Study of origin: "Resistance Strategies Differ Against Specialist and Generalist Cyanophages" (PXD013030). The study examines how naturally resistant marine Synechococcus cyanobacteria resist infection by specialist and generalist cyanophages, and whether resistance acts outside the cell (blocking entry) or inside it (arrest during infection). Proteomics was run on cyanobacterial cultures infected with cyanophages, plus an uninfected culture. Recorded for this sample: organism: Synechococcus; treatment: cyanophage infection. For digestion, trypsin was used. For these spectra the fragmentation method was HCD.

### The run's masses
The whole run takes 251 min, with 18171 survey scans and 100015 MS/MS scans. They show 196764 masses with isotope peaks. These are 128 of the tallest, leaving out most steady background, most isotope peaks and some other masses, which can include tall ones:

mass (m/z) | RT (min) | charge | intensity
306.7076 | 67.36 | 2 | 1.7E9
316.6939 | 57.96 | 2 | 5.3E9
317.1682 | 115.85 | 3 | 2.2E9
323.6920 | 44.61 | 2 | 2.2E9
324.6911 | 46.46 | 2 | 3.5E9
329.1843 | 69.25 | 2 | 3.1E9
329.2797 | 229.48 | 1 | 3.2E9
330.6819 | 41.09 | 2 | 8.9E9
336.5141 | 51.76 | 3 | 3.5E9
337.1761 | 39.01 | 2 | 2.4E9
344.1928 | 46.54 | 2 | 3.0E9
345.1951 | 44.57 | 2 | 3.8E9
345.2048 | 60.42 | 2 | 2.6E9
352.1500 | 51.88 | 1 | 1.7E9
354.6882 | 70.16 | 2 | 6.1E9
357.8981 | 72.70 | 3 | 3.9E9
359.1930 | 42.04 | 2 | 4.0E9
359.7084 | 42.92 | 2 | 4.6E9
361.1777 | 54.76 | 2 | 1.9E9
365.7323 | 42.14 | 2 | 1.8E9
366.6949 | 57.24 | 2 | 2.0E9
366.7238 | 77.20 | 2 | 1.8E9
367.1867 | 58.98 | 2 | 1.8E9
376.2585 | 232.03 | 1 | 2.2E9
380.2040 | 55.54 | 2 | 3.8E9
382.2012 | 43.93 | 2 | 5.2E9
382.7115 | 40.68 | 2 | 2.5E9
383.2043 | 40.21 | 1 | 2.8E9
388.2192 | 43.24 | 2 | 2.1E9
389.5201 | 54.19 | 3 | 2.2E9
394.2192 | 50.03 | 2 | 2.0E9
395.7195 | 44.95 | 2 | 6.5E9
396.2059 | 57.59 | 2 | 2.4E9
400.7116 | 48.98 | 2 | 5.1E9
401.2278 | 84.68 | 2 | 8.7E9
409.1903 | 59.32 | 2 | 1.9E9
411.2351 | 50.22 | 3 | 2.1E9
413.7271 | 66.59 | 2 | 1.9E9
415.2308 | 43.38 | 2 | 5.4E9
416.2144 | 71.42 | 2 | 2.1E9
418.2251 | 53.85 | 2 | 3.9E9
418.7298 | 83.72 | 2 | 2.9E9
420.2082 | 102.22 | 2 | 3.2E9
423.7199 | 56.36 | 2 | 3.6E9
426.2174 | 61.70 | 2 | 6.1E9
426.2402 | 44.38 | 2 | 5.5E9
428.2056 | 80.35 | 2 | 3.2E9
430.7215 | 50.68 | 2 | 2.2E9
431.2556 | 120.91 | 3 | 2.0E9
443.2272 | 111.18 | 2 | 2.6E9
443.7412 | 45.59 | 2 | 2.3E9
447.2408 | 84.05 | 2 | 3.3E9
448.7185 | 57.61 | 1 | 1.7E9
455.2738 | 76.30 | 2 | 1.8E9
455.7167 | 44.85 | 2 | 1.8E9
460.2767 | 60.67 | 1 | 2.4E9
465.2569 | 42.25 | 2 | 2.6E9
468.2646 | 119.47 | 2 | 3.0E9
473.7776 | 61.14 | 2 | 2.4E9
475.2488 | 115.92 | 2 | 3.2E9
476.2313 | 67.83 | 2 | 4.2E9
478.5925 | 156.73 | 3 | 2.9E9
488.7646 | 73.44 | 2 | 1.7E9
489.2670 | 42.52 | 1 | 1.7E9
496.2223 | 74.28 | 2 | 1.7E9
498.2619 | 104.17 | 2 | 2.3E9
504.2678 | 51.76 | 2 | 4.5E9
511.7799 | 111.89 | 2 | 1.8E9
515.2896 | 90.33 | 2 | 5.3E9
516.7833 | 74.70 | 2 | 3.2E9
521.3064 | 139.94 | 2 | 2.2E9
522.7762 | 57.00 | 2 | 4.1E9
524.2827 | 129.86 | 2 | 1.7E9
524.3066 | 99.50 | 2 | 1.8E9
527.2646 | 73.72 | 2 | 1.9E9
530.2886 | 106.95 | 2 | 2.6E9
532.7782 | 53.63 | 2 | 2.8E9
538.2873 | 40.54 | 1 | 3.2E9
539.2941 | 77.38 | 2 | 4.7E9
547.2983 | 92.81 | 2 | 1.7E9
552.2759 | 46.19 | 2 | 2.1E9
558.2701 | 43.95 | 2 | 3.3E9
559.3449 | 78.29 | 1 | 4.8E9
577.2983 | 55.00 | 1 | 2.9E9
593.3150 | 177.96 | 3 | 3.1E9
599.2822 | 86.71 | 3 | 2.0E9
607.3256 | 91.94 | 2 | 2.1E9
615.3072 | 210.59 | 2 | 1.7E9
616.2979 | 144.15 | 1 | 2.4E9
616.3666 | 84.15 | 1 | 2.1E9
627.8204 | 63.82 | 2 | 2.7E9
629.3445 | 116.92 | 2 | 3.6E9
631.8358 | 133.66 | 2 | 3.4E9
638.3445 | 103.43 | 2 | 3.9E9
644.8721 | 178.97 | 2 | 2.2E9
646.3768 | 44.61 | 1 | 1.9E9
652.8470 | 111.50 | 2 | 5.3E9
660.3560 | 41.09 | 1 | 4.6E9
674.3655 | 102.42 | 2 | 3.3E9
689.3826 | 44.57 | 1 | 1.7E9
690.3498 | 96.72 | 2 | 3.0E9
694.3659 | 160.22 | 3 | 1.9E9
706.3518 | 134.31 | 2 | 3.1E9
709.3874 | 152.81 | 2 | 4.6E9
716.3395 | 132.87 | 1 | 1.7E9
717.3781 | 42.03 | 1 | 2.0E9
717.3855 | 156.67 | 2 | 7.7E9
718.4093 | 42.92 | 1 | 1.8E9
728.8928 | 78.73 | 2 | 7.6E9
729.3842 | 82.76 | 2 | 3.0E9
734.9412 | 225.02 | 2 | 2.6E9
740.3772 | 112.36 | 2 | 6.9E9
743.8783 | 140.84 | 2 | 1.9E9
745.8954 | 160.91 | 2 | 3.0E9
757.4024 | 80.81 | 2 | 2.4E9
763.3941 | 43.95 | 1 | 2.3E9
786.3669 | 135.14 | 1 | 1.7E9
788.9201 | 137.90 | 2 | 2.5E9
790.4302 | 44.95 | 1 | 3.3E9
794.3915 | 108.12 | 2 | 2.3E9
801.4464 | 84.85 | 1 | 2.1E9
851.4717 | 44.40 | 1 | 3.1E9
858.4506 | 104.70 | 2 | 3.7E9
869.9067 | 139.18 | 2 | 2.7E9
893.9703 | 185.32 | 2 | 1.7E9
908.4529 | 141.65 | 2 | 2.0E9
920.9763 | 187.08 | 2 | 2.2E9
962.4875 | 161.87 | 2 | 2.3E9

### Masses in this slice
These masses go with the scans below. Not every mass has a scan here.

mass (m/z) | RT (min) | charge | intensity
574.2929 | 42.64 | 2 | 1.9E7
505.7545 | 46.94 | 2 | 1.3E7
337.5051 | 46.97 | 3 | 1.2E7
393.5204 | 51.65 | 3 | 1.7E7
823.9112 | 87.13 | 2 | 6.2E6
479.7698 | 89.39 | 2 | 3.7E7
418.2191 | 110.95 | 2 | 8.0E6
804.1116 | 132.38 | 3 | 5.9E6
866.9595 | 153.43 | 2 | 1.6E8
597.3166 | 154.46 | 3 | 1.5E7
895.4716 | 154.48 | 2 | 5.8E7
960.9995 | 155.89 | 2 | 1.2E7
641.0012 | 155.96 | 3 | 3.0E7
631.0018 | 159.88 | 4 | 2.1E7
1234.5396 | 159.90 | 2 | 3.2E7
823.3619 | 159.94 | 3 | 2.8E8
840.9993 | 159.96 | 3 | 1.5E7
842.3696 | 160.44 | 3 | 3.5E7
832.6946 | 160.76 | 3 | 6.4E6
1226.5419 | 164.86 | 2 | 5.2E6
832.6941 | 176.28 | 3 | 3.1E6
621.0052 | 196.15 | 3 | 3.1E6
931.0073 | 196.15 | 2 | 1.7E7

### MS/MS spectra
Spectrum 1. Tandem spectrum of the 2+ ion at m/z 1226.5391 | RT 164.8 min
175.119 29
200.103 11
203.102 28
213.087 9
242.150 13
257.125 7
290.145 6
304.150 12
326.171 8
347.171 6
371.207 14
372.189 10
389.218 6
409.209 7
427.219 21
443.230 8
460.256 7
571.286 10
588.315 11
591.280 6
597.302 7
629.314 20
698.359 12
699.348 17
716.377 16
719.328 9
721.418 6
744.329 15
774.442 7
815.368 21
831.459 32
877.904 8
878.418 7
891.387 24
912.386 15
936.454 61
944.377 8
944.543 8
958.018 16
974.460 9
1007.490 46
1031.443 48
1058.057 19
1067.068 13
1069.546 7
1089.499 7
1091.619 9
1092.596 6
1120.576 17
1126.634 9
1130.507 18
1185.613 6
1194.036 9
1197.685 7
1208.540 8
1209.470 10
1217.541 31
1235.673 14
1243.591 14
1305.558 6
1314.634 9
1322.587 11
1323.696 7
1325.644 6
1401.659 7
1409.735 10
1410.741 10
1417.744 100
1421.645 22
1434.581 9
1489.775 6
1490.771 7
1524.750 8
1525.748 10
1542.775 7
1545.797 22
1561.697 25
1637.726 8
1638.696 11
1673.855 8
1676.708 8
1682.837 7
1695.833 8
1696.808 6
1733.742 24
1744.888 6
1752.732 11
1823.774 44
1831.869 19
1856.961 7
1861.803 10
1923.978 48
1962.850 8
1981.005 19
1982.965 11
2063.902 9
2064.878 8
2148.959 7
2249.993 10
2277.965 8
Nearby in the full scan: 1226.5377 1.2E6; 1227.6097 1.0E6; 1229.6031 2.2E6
Labelled peaks: y1 175.119, y2 290.145, b5 591.280, b6 719.328, y6 744.329, y7 815.368, b8 891.387, y9 1031.443, y10 1130.507, b11 1209.470, precursor-H2O++ 1217.541, y11 1243.591, b12-NH3 1305.558, y12 1314.634, b12 1322.587, y13 1401.659, b13 1421.645, y14 1561.697, b15 1637.726, y15 1676.708, y16 1733.742, y17 1861.803, y18 1962.850, y19 2063.902, b21 2277.965
Match: KMETTQGDC(cam)SALVSEAGSYFDR (99%)

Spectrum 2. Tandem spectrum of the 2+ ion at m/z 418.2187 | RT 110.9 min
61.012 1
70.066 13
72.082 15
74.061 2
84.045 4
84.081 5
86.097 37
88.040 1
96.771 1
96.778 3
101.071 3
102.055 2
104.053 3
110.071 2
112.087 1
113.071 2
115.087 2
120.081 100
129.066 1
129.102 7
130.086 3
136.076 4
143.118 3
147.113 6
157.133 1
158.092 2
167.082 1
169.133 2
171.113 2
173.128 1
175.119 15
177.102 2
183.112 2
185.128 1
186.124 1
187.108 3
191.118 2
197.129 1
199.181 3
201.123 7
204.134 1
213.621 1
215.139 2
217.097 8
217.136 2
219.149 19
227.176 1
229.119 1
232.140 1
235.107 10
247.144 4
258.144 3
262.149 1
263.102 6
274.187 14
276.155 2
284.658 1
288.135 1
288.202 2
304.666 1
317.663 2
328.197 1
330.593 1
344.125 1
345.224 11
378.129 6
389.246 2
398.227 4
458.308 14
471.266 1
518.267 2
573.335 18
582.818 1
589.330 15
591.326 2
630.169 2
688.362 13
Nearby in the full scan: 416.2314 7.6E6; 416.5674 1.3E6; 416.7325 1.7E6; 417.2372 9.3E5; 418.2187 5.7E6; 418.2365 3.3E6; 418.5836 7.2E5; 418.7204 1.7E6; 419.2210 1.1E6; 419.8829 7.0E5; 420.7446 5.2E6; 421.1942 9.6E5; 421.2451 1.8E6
Labelled peaks: immonium L/I 86.097, immonium D 88.040, immonium R-NH3 112.087, immonium F 120.081, LG-CO internal 143.118, y1-NH3 158.092, LG internal 171.113, y1 175.119, DL-CO internal 201.123, DL internal 229.119, a2 235.107, b2 263.102, y2 288.202, y3-NH3 328.197, y3 345.224, b3 378.129, y4 458.308, y5 573.335, y6 688.362
Match: FDDLGLR (99%)

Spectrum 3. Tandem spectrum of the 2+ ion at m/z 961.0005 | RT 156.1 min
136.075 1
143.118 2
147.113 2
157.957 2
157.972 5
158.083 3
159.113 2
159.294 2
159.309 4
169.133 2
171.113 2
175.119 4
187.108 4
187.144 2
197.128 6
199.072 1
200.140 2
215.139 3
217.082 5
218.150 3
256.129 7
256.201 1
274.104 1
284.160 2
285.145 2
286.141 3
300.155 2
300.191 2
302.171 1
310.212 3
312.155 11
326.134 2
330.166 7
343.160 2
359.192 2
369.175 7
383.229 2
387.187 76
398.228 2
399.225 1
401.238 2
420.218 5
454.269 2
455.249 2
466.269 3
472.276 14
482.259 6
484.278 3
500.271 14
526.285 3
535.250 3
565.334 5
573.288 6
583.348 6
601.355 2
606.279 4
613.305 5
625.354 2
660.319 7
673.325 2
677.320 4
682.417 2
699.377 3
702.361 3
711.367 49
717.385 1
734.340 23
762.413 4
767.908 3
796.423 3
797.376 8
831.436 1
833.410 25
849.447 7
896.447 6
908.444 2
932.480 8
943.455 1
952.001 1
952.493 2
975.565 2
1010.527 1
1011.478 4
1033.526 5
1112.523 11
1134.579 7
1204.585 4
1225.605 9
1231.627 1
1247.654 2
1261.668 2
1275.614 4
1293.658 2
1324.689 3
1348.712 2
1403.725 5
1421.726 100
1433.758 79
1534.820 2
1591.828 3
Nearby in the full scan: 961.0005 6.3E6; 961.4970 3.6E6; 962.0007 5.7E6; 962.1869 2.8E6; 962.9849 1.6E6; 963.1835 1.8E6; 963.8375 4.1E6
Labelled peaks: LG-CO internal 143.118, y1 147.113, PV-CO internal 169.133, LG internal 171.113, TL-CO internal 187.144, PV internal 197.128, b2-H2O 199.072, y2-H2O 200.140, TL internal 215.139, b2 217.082, y2 218.150, a3 302.171, IPV internal 310.212, b3-H2O 312.155, b3 330.166, a4 359.192, b4-H2O 369.175, b4 387.187, a5 472.276, b5-H2O 482.259, b5 500.271, PVITD internal 526.285, y5 573.288, y11++ 613.305, PVITDV internal 625.354, y6 660.319, y13-H2O++ 702.361, y13++ 711.367, y14++ 767.908, y15++ 796.423, y7 797.376, y8 896.447, precursor-H2O++ 952.001, precursor-NH3++ 952.493, y9 1011.478, y10 1112.523, y11 1225.605, b12 1261.668, b13 1348.712, y13-H2O 1403.725, y13 1421.726, y14 1534.820, y15 1591.828
Match: DTLGIPVITDVHSPEEAK (99%)

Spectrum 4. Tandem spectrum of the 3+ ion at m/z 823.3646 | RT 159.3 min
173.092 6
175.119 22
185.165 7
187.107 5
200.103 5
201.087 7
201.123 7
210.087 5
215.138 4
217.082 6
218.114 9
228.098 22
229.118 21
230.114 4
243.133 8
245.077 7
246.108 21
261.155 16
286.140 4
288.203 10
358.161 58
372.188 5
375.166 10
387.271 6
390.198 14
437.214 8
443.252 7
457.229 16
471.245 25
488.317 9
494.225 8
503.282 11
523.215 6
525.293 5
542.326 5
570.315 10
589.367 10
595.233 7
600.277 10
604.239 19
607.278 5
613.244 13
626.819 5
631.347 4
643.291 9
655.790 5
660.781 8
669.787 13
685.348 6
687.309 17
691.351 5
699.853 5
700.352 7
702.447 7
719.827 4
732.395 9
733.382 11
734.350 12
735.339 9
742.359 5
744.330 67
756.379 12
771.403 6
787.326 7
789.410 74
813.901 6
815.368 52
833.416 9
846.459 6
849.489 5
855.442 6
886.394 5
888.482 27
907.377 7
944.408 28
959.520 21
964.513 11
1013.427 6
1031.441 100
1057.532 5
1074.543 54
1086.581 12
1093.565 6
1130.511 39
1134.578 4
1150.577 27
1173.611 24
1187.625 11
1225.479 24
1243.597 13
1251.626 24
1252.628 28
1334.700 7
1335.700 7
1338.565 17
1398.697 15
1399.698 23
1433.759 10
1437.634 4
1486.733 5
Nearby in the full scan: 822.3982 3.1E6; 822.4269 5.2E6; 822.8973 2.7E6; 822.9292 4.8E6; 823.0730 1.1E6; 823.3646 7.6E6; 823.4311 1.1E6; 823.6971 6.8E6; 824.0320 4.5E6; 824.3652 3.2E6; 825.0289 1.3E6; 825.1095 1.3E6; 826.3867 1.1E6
Relative to scan 1, this peptide measures about 16.01 Da heavier. The peaks in common include that scan's y1, y6, y7, y9, y10 and y11. Moved by the same mass: that scan's b5 to 607.278, b6 to 735.339, b8 to 907.377, b11 to 1225.479, b13 to 1437.634.
Labelled peaks: y1 175.119, y3 437.214, y4 600.277, b11-H2O++ 604.239, b5 607.278, b11++ 613.244, b12-H2O++ 660.781, b12++ 669.787, y5 687.309, b6 735.339, y6 744.330, y7 815.368, b8 907.377, y8 944.408, y9-H2O 1013.427, y9 1031.441, y10 1130.511, b11 1225.479, y11 1243.597, b12 1338.565, b13 1437.634
Match: KM(ox)ETTQGDC(cam)SALVSEAGSYFDR (99%)

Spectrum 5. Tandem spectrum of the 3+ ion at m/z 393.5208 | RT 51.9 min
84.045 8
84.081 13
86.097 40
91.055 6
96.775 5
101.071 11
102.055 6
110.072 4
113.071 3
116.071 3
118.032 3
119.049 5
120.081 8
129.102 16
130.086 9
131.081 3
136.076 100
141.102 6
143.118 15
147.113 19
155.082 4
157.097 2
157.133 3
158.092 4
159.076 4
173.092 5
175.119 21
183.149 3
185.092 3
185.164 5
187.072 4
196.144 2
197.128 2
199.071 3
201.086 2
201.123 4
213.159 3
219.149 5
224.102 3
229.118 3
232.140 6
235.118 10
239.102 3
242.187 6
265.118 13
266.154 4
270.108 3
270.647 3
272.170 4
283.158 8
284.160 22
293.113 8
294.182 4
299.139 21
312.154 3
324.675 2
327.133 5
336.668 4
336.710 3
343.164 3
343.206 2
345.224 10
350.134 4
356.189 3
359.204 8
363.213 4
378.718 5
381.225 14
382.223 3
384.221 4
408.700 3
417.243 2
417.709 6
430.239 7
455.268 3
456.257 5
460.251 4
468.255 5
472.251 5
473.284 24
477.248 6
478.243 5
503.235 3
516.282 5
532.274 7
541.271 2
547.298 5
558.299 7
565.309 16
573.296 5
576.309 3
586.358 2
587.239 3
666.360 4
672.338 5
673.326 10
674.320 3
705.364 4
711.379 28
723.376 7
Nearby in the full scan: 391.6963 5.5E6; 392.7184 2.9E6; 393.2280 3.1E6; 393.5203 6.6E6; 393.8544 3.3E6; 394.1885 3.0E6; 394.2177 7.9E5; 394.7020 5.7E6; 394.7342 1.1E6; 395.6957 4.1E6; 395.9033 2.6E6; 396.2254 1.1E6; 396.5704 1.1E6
Labelled peaks: immonium E-H2O 84.045, immonium K-NH3 84.081, immonium E 102.055, immonium H 110.072, y1-H2O 129.102, y1-NH3 130.086, immonium Y 136.076, y1 147.113, y5++ 283.158, a2 299.139, y6-H2O++ 324.675, b2 327.133, GTPS internal 343.164, YEG internal 350.134, y3-H2O 363.213, y3 381.225, y8-H2O++ 417.709, y4 468.255, y5-H2O 547.298, y5 565.309, y6 666.360, y7-H2O 705.364, y7 723.376
Match: YYEGTPSPHK (99%)

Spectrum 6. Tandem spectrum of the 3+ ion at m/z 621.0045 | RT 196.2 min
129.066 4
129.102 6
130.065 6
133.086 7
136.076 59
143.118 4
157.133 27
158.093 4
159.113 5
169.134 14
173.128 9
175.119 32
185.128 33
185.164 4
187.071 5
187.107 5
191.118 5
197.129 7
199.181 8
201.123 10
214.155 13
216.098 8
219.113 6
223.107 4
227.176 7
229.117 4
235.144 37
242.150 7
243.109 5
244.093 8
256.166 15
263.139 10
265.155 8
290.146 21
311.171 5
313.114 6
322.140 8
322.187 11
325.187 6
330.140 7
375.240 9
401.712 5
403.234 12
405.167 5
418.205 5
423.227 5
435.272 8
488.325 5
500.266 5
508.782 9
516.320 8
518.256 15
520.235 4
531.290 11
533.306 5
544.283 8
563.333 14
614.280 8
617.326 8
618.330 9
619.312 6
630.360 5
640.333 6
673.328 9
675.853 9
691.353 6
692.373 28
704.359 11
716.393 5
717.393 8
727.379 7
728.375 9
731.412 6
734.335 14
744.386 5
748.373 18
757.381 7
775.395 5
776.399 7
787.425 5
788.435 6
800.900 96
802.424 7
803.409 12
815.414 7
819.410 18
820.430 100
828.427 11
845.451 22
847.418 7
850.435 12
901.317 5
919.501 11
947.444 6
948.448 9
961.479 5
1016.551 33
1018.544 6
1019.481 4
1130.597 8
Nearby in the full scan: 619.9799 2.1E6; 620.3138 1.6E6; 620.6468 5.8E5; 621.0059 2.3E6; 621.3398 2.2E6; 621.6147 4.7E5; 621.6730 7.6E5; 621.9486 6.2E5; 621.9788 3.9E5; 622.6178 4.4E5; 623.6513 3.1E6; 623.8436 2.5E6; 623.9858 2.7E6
Labelled peaks: a2 157.133, y1-NH3 158.093, y1 175.119, b2 185.128, b3 256.166, NPV internal 311.171, y2 322.187, PVQ internal 325.187, SQN internal 330.140, a4 375.240, y6-H2O++ 401.712, b4 403.234, y3 435.272, a5 488.325, y8-NH3++ 500.266, y8++ 508.782, b5 516.320, y4 563.333, y5 692.373, b7 731.412, y6-H2O 802.424, y6 820.430, b8-NH3 828.427, b8 845.451, y7 919.501, y8 1016.551, y9 1130.597
Match: LAAFLSQNPVQEQLFR (99%)

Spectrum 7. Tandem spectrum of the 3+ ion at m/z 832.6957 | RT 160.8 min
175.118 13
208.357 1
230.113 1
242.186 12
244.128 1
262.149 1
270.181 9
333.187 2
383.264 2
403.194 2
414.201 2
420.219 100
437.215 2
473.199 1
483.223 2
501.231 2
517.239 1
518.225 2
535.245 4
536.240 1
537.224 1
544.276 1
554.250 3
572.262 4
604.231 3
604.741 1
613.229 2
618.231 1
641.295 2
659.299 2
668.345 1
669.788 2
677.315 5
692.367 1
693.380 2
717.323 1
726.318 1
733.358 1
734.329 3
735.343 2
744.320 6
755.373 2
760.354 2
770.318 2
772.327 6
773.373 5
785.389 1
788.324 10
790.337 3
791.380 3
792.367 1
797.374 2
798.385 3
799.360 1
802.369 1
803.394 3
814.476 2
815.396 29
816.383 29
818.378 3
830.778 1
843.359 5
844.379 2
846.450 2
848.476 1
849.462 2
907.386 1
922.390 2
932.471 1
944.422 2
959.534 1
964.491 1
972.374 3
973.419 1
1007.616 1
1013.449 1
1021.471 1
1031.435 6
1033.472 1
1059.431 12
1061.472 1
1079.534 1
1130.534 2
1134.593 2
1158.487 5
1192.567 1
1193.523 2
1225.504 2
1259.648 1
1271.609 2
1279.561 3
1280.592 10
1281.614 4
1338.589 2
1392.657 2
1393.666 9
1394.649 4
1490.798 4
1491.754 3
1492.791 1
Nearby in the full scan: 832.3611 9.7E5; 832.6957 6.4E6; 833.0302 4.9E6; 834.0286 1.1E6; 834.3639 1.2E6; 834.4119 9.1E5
Labelled peaks: y1 175.118, y3 437.215, b11-H2O++ 604.231, b11-NH3++ 604.741, b12++ 669.788, b6-H2O 717.323, b6 735.343, y6 772.327, b7 792.367, y7 843.359, b8 907.386, y9 1059.431, y10 1158.487, b11 1225.504, y11 1271.609, b12 1338.589
Match: KM(ox)ETTQGDC(cam)SALVSEAGS(fo)YFDR (35%); something unlisted (65%)

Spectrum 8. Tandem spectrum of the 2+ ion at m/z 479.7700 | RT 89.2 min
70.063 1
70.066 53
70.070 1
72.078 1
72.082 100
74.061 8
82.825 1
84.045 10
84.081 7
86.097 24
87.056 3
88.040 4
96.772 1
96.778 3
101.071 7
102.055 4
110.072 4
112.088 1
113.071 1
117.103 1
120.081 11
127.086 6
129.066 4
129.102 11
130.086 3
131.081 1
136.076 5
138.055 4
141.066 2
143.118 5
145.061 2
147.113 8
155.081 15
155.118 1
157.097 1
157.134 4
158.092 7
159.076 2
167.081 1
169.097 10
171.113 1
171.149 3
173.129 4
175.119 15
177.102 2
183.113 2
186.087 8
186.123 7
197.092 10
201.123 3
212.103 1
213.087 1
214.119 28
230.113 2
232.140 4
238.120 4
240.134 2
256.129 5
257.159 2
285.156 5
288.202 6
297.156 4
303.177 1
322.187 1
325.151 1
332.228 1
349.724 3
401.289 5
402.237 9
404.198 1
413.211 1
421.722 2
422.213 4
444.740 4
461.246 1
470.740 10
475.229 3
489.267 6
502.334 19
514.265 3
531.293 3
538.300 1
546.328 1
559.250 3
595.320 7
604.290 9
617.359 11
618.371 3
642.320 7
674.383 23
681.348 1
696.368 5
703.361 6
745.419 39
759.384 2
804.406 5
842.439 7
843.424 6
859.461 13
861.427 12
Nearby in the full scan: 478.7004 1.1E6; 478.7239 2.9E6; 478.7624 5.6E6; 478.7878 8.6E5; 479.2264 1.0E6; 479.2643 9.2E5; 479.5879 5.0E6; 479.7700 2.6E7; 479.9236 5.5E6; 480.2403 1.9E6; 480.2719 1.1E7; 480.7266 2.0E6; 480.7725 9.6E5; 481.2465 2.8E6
Labelled peaks: immonium V 72.082, immonium T 74.061, immonium L/I 86.097, immonium N 87.056, immonium D 88.040, AG-CO internal 101.071, immonium R-NH3 112.088, AG internal 129.066, y1-NH3 158.092, y1 175.119, NA internal 186.087, a2 186.123, b2-NH3 197.092, b2 214.119, a3 257.159, b3 285.156, y2 288.202, b4-NH3 325.151, y3 401.289, y8-NH3++ 421.722, y4 502.334, y5 617.359, y6 674.383, y7 745.419, y8-NH3 842.439, y8 859.461
Match: VNAGDTLLR (99%)

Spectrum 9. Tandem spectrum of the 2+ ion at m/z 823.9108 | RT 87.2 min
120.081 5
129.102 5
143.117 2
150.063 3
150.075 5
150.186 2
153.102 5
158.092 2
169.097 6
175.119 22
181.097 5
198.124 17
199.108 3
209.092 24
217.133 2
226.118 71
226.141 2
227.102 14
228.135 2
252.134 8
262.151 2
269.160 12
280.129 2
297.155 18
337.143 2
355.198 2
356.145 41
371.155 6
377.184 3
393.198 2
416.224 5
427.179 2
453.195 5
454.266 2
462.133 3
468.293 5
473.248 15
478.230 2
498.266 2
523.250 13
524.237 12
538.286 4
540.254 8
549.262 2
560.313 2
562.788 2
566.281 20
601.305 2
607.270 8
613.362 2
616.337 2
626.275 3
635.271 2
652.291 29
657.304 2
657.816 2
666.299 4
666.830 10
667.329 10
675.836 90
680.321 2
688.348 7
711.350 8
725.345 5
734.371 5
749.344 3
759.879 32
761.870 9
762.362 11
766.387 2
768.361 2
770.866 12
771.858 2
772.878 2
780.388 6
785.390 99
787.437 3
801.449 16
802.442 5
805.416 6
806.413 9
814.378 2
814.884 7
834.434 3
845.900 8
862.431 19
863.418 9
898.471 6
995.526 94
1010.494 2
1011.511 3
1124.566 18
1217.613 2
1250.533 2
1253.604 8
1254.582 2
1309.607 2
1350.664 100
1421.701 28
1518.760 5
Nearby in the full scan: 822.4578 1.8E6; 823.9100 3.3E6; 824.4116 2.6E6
Labelled peaks: y1-NH3 158.092, PA internal 169.097, y1 175.119, a2 198.124, PE-CO internal 199.108, PE-H2O internal 209.092, b2 226.118, PE internal 227.102, a3 269.160, b3 297.155, PEE internal 356.145, y8++ 393.198, y4 416.224, APEE internal 427.179, PEEP internal 453.195, y5 473.248, y10++ 498.266, b5 523.250, PAPEE internal 524.237, y11++ 562.788, PEEPI internal 566.281, y6 601.305, b6 652.291, y13-H2O++ 666.830, y13-H2O++ 13C 667.329, y13++ 675.836, y14++ 711.350, b7 749.344, y15++ 759.879, y8-NH3 768.361, y8 785.390, a8 834.434, b8 862.431, y9 898.471, y10 995.526, y11 1124.566, y12 1253.604, y13 1350.664, y14 1421.701, y15 1518.760
Match: (cam)-APAPEEPIPSQGPSGR (65%); something unlisted (35%)

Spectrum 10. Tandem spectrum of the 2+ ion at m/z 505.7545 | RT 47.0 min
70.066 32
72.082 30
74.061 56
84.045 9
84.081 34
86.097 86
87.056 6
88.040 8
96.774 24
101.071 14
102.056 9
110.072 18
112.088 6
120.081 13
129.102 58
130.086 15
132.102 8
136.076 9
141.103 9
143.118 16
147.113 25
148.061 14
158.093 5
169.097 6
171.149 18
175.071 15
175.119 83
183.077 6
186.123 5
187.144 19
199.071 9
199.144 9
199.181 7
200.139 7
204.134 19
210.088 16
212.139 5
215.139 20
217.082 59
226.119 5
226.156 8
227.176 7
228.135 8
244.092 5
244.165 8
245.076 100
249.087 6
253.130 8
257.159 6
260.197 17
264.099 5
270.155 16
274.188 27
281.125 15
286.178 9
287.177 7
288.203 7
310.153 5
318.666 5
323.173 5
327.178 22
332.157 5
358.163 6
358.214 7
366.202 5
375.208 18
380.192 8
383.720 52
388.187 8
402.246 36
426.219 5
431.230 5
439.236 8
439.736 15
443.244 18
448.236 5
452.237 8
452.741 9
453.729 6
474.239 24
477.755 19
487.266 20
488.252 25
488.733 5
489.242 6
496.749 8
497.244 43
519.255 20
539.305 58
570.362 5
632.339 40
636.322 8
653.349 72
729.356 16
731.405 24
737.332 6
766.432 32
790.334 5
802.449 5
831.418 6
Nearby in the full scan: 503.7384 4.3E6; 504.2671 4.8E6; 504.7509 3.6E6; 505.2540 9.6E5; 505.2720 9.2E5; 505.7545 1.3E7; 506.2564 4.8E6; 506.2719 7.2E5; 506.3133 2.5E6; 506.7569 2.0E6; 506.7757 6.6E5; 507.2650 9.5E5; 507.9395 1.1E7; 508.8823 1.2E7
Labelled peaks: immonium V 72.082, immonium E-H2O 84.045, immonium L/I 86.097, immonium N 87.056, a1 88.040, immonium Q 101.071, immonium E 102.056, immonium H 110.072, immonium R-NH3 112.088, y1-NH3 158.093, y1 175.119, LN-CO internal 200.139, a2 217.082, LN internal 228.135, b2 245.076, y2-NH3 257.159, y4++ 270.155, y2 274.188, y5-NH3++ 318.666, y5++ 327.178, b3 358.163, y6-NH3++ 375.208, y6++ 383.720, y3 402.246, y7-H2O++ 439.236, y7++ 448.236, precursor-H2O++ 496.749, precursor-NH3++ 497.244, y4 539.305, y5-NH3 636.322, y5 653.349, y6 766.432
Match: DELNHQVR (99%)

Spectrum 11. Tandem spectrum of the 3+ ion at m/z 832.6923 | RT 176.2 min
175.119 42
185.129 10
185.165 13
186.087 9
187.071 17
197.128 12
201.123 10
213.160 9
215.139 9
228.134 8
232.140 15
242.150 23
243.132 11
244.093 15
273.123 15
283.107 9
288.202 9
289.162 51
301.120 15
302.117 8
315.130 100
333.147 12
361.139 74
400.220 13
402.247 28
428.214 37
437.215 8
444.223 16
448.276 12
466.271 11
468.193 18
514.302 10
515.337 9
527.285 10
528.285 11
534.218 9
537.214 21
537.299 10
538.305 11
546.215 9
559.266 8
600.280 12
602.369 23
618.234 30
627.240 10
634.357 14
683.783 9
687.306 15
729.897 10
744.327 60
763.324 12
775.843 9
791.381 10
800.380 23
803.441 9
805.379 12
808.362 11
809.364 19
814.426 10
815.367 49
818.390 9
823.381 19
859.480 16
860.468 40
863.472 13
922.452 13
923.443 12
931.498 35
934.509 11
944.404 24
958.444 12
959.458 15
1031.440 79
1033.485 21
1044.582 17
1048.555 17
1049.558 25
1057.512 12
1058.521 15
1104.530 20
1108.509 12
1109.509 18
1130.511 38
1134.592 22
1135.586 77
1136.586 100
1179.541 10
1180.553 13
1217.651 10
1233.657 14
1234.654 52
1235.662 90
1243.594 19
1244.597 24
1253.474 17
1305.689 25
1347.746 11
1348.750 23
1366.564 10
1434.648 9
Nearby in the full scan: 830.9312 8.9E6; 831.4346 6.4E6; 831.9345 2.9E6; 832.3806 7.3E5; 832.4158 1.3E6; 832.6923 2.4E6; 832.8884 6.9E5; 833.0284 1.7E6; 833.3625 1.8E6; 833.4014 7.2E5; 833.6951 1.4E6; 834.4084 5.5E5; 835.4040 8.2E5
Labelled peaks: y1 175.119, y2-NH3 273.123, y3 437.215, b8++ 468.193, b4 534.218, y4 600.280, b5-NH3 618.234, b11++ 627.240, b12++ 683.783, y5 687.306, y6 744.327, b6 763.324, y7 815.367, y8 944.404, y9 1031.440, y10 1130.511, y11 1243.594, y11 13C 1244.597, b11 1253.474, b12 1366.564
Match: KM(ox)ET(fo)TQGDC(cam)SALVSEAGSYFDR (35%); K(fo)M(ox)ETTQGDC(cam)SALVSEAGSYFDR (35%); (fo)-KM(ox)ETTQGDC(cam)SALVSEAGSYFDR (15%); KM(ox)ETT(fo)QGDC(cam)SALVSEAGSYFDR (5%)
Localization is not certain.

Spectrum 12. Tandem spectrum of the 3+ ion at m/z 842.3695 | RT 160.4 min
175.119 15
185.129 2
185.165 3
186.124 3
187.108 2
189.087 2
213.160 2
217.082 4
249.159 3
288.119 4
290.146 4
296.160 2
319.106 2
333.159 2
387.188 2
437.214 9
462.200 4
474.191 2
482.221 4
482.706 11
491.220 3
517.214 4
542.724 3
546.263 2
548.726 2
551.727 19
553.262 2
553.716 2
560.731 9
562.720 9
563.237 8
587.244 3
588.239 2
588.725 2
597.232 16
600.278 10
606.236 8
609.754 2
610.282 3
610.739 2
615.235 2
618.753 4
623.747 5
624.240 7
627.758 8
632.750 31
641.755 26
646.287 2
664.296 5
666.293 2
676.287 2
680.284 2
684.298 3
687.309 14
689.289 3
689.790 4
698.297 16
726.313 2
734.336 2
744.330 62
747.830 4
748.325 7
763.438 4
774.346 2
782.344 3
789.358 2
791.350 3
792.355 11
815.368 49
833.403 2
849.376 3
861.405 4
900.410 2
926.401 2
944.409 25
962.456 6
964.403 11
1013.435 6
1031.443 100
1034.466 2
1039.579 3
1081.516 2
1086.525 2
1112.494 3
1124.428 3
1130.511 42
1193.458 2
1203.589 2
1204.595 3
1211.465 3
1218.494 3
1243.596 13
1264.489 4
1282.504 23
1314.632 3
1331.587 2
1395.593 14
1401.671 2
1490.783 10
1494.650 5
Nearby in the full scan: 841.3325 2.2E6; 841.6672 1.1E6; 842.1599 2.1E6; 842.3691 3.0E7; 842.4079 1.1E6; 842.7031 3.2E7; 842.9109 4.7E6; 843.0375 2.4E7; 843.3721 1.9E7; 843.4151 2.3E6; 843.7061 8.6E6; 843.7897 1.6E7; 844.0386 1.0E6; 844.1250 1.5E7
Labelled peaks: y1 175.119, AL internal 185.129, LV-CO internal 185.165, VS internal 187.108, SE-CO internal 189.087, LV internal 213.160, SE internal 217.082, SEA internal 288.119, y2 290.146, C(cam)SA internal 319.106, b2 333.159, VSEA internal 387.188, y3 437.214, b3 462.200, b8-NH3++ 474.191, b8++ 482.706, b9-H2O++ 553.716, b9++ 562.720, b10-H2O++ 597.232, y4 600.278, b10++ 606.236, b11-H2O++ 632.750, b11++ 641.755, b5-H2O 646.287, b5 664.296, y5 687.309, b12-H2O++ 689.289, b12-NH3++ 689.790, b12++ 698.297, y6-H2O 726.313, y6 744.330, b13++ 747.830, b6-H2O 774.346, b14-H2O++ 782.344, b14++ 791.350, b6 792.355, y7 815.368, b7 849.376, b8-CH4SO 900.410, y8-H2O 926.401, y8 944.409, b8 964.403, y9-H2O 1013.435, y9 1031.443, y10-H2O 1112.494, b9 1124.428, y10 1130.511, b10-H2O 1193.458, b10 1211.465, y11 1243.596, b11-H2O 1264.489, b11 1282.504, y12 1314.632, b12-CH4SO 1331.587, b12 1395.593, y13 1401.671, b13 1494.650
Match: K(cam)M(ox)ETTQGDC(cam)SALVSEAGSYFDR (50%); (cam)-KM(ox)ETTQGDC(cam)SALVSEAGSYFDR (40%)
Localization is not certain.

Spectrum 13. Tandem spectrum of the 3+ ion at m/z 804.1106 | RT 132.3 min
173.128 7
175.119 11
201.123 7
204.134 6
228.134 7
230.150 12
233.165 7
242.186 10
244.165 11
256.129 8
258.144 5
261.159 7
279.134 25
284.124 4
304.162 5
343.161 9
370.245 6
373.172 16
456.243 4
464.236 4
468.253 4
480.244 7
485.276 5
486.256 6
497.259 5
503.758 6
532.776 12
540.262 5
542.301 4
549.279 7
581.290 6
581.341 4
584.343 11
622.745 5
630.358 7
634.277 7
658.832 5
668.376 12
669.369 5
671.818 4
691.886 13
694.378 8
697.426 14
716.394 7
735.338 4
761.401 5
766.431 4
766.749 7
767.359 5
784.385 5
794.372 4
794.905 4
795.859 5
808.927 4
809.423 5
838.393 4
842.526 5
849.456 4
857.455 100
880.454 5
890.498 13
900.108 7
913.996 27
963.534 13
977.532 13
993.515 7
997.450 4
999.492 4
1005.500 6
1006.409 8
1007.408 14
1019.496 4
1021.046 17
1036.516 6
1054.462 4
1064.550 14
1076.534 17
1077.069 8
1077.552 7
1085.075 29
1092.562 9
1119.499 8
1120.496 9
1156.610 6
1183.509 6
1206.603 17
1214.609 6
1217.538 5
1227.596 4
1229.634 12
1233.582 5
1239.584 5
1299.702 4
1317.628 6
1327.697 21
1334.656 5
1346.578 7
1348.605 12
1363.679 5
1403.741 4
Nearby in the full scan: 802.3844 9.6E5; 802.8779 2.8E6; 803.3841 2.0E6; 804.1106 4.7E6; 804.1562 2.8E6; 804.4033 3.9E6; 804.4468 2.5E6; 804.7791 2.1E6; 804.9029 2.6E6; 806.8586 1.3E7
Labelled peaks: y1 175.119, b2 242.186, QDV internal 343.161, b3 370.245, QDVI internal 456.243, b4 485.276, b5 584.343, b6 697.426, y13++ 716.394, y15++ 808.927, y15++ 13C 809.423, y16++ 857.455, y17++ 913.996, y19++ 1021.046, y20++ 1085.075
Match: LKQDVIPGQPTQLSFTATRPGR (90%)

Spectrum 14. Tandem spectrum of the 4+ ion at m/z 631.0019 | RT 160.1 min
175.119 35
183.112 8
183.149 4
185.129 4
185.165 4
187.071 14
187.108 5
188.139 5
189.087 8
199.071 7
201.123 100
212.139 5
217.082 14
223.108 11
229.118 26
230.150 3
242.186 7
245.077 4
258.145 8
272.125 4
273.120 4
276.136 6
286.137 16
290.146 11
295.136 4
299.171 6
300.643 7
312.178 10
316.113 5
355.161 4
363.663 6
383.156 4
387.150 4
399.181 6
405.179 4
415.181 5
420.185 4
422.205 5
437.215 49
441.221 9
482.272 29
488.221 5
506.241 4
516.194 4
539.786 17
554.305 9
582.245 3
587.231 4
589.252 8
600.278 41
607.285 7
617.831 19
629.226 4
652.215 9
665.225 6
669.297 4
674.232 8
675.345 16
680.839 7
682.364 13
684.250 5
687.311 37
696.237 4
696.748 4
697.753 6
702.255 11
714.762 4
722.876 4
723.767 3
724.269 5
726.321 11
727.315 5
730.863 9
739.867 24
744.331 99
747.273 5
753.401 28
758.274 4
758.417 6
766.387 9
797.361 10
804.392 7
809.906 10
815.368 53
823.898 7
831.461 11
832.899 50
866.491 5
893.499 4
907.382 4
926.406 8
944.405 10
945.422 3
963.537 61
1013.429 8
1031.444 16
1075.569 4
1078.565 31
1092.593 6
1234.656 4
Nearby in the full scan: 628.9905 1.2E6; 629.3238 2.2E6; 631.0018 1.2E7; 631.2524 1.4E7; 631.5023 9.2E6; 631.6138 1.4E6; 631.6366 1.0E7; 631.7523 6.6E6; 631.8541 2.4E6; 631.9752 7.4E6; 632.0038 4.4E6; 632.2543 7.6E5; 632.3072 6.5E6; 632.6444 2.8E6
Relative to scan 4, the neutral mass is about 52.91 Da heavier. Recurring here: that scan's y1, y3, y4, y5, y6, y7, y8 and y9. Moved by the same mass, divided by the ion's charge: that scan's b12++ to 696.237.
Labelled peaks: y1 175.119, b2-CH4SO 212.139, y2-NH3 273.120, b2 276.136, y2 290.146, b5-H2O++ 295.136, y4++ 300.643, y6-H2O++ 363.663, y7-H2O++ 399.181, b3 405.179, y3-NH3 420.185, y3 437.215, b4-H2O 488.221, y4 600.278, y5-H2O 669.297, y5 687.311, b12++ 696.237, y6-H2O 726.321, y6 744.331, y7-H2O 797.361, y7 815.368, y8-H2O 926.406, y8 944.405, y9-H2O 1013.429, y9 1031.444
Match: KM(ox)ETTQGDC(cam)SALVSEAGSYFDR and an iron(III) ion in place of three protons (+52.911 Da), position not fixed by the fragments (90%)

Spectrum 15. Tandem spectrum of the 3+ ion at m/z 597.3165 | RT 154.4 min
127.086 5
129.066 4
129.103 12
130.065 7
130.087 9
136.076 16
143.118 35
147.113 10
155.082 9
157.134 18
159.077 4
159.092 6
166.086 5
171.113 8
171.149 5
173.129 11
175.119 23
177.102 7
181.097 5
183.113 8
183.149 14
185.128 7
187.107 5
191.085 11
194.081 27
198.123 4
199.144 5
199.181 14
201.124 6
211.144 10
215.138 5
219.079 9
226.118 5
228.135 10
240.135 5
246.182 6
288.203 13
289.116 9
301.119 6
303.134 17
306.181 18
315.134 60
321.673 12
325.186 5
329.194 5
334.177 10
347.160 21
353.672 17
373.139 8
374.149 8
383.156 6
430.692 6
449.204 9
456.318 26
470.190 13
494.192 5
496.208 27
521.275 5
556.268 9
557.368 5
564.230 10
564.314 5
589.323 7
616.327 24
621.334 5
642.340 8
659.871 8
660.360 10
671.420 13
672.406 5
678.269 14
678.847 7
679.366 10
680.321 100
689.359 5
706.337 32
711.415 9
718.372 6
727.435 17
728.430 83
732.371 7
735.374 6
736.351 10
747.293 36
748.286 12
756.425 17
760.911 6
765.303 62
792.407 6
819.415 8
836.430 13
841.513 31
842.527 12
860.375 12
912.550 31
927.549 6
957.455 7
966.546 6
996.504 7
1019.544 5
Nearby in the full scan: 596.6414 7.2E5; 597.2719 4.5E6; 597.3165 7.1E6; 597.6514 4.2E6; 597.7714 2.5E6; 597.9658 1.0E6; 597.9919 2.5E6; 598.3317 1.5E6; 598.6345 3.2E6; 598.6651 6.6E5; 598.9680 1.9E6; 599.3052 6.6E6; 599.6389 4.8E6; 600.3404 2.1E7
Labelled peaks: y1-H2O 129.103, y1-NH3 130.087, immonium Y 136.076, a1 143.118, y1 147.113, b1 171.113, y2 246.182, a2 306.181, b2 334.177, b3 449.204, y4 456.318, y5 557.368, b4 564.230, b5 678.269, y7 728.430, b6-H2O 747.293, b6-NH3 748.286, b6 765.303, y8 841.513, b7-H2O 860.375, y9 912.550
Match: (cam)-IYDDNSLAIGNTPLVK (90%)

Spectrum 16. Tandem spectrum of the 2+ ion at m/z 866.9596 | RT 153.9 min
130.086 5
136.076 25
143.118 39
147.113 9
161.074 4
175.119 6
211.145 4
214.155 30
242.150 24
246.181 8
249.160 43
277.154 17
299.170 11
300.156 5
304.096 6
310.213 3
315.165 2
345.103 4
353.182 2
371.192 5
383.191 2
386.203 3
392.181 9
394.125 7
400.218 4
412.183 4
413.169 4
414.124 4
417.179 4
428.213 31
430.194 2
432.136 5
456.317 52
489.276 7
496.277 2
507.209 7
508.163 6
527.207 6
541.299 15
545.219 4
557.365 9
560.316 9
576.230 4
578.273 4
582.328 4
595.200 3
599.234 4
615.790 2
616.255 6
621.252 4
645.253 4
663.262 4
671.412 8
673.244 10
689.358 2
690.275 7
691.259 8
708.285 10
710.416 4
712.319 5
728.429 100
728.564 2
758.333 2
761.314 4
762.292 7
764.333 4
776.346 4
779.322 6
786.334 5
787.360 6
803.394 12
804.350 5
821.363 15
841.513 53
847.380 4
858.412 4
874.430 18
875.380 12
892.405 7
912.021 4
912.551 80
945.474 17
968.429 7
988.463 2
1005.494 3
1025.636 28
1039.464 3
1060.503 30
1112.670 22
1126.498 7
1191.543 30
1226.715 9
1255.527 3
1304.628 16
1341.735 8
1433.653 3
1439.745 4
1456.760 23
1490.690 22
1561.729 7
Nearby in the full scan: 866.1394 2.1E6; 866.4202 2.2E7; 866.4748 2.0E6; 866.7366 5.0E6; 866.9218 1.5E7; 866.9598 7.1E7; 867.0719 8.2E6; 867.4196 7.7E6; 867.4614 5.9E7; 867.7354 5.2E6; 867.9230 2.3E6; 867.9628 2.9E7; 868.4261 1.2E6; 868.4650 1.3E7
Compared with scan 15, the neutral mass is about 57.02 Da lighter. Shared peaks include that scan's y1, y2, y4, y5, y7, y8 and y9. Moved by the same mass: scan 15's b2 to 277.154, b3 to 392.181, b4 to 507.209, b5 to 621.252, b6 to 708.285.
Labelled peaks: y1-NH3 130.086, immonium Y 136.076, y1 147.113, PL internal 211.145, AIG internal 242.150, y2 246.181, a2 249.160, b2 277.154, PLV internal 310.213, NSL internal 315.165, DDN internal 345.103, NSLA internal 386.203, b3 392.181, YDD internal 394.125, DNSL internal 430.194, DDNS internal 432.136, y4 456.317, b4 507.209, y5 557.365, b5 621.252, y6 671.412, b6-H2O 690.275, b6-NH3 691.259, b6 708.285, y7-H2O 710.416, y7 728.429, b7 821.363, y8 841.513, b8-NH3 875.380, b8 892.405, y9 912.551, b9-NH3 988.463, b9 1005.494, y10 1025.636, y11 1112.670, y12 1226.715, y13 1341.735, y14-NH3 1439.745, y14 1456.760
Match: IYDDNSLAIGNTPLVK (99%)

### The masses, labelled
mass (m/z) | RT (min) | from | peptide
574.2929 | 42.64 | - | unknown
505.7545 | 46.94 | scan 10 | DELNHQVR
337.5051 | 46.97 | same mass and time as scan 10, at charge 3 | DELNHQVR
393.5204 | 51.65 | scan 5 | YYEGTPSPHK
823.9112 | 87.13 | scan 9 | (cam)-APAPEEPIPSQGPSGR (uncertain)
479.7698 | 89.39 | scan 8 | VNAGDTLLR
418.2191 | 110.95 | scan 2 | FDDLGLR
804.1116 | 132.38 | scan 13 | LKQDVIPGQPTQLSFTATRPGR
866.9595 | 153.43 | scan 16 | IYDDNSLAIGNTPLVK
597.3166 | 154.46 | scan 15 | (cam)-IYDDNSLAIGNTPLVK
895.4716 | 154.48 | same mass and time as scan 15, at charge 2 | (cam)-IYDDNSLAIGNTPLVK
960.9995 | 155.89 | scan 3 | DTLGIPVITDVHSPEEAK
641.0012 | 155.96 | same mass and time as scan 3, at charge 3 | DTLGIPVITDVHSPEEAK
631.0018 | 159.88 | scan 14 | KM(ox)ETTQGDC(cam)SALVSEAGSYFDR + an iron(III) ion in place of three protons (+52.911 Da) (site open)
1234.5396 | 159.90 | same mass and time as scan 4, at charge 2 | KM(ox)ETTQGDC(cam)SALVSEAGSYFDR
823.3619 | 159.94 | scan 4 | KM(ox)ETTQGDC(cam)SALVSEAGSYFDR
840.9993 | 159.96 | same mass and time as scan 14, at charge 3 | KM(ox)ETTQGDC(cam)SALVSEAGSYFDR and an iron(III) ion in place of three protons (+52.911 Da), position not fixed by the fragments
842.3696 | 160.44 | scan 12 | K(cam)M(ox)ETTQGDC(cam)SALVSEAGSYFDR (site uncertain)
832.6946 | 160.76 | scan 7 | KM(ox)ETTQGDC(cam)SALVSEAGS(fo)YFDR (only a guess)
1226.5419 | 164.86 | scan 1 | KMETTQGDC(cam)SALVSEAGSYFDR
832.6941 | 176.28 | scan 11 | KM(ox)ET(fo)TQGDC(cam)SALVSEAGSYFDR (site uncertain)
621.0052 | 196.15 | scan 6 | LAAFLSQNPVQEQLFR
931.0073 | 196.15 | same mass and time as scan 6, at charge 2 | LAAFLSQNPVQEQLFR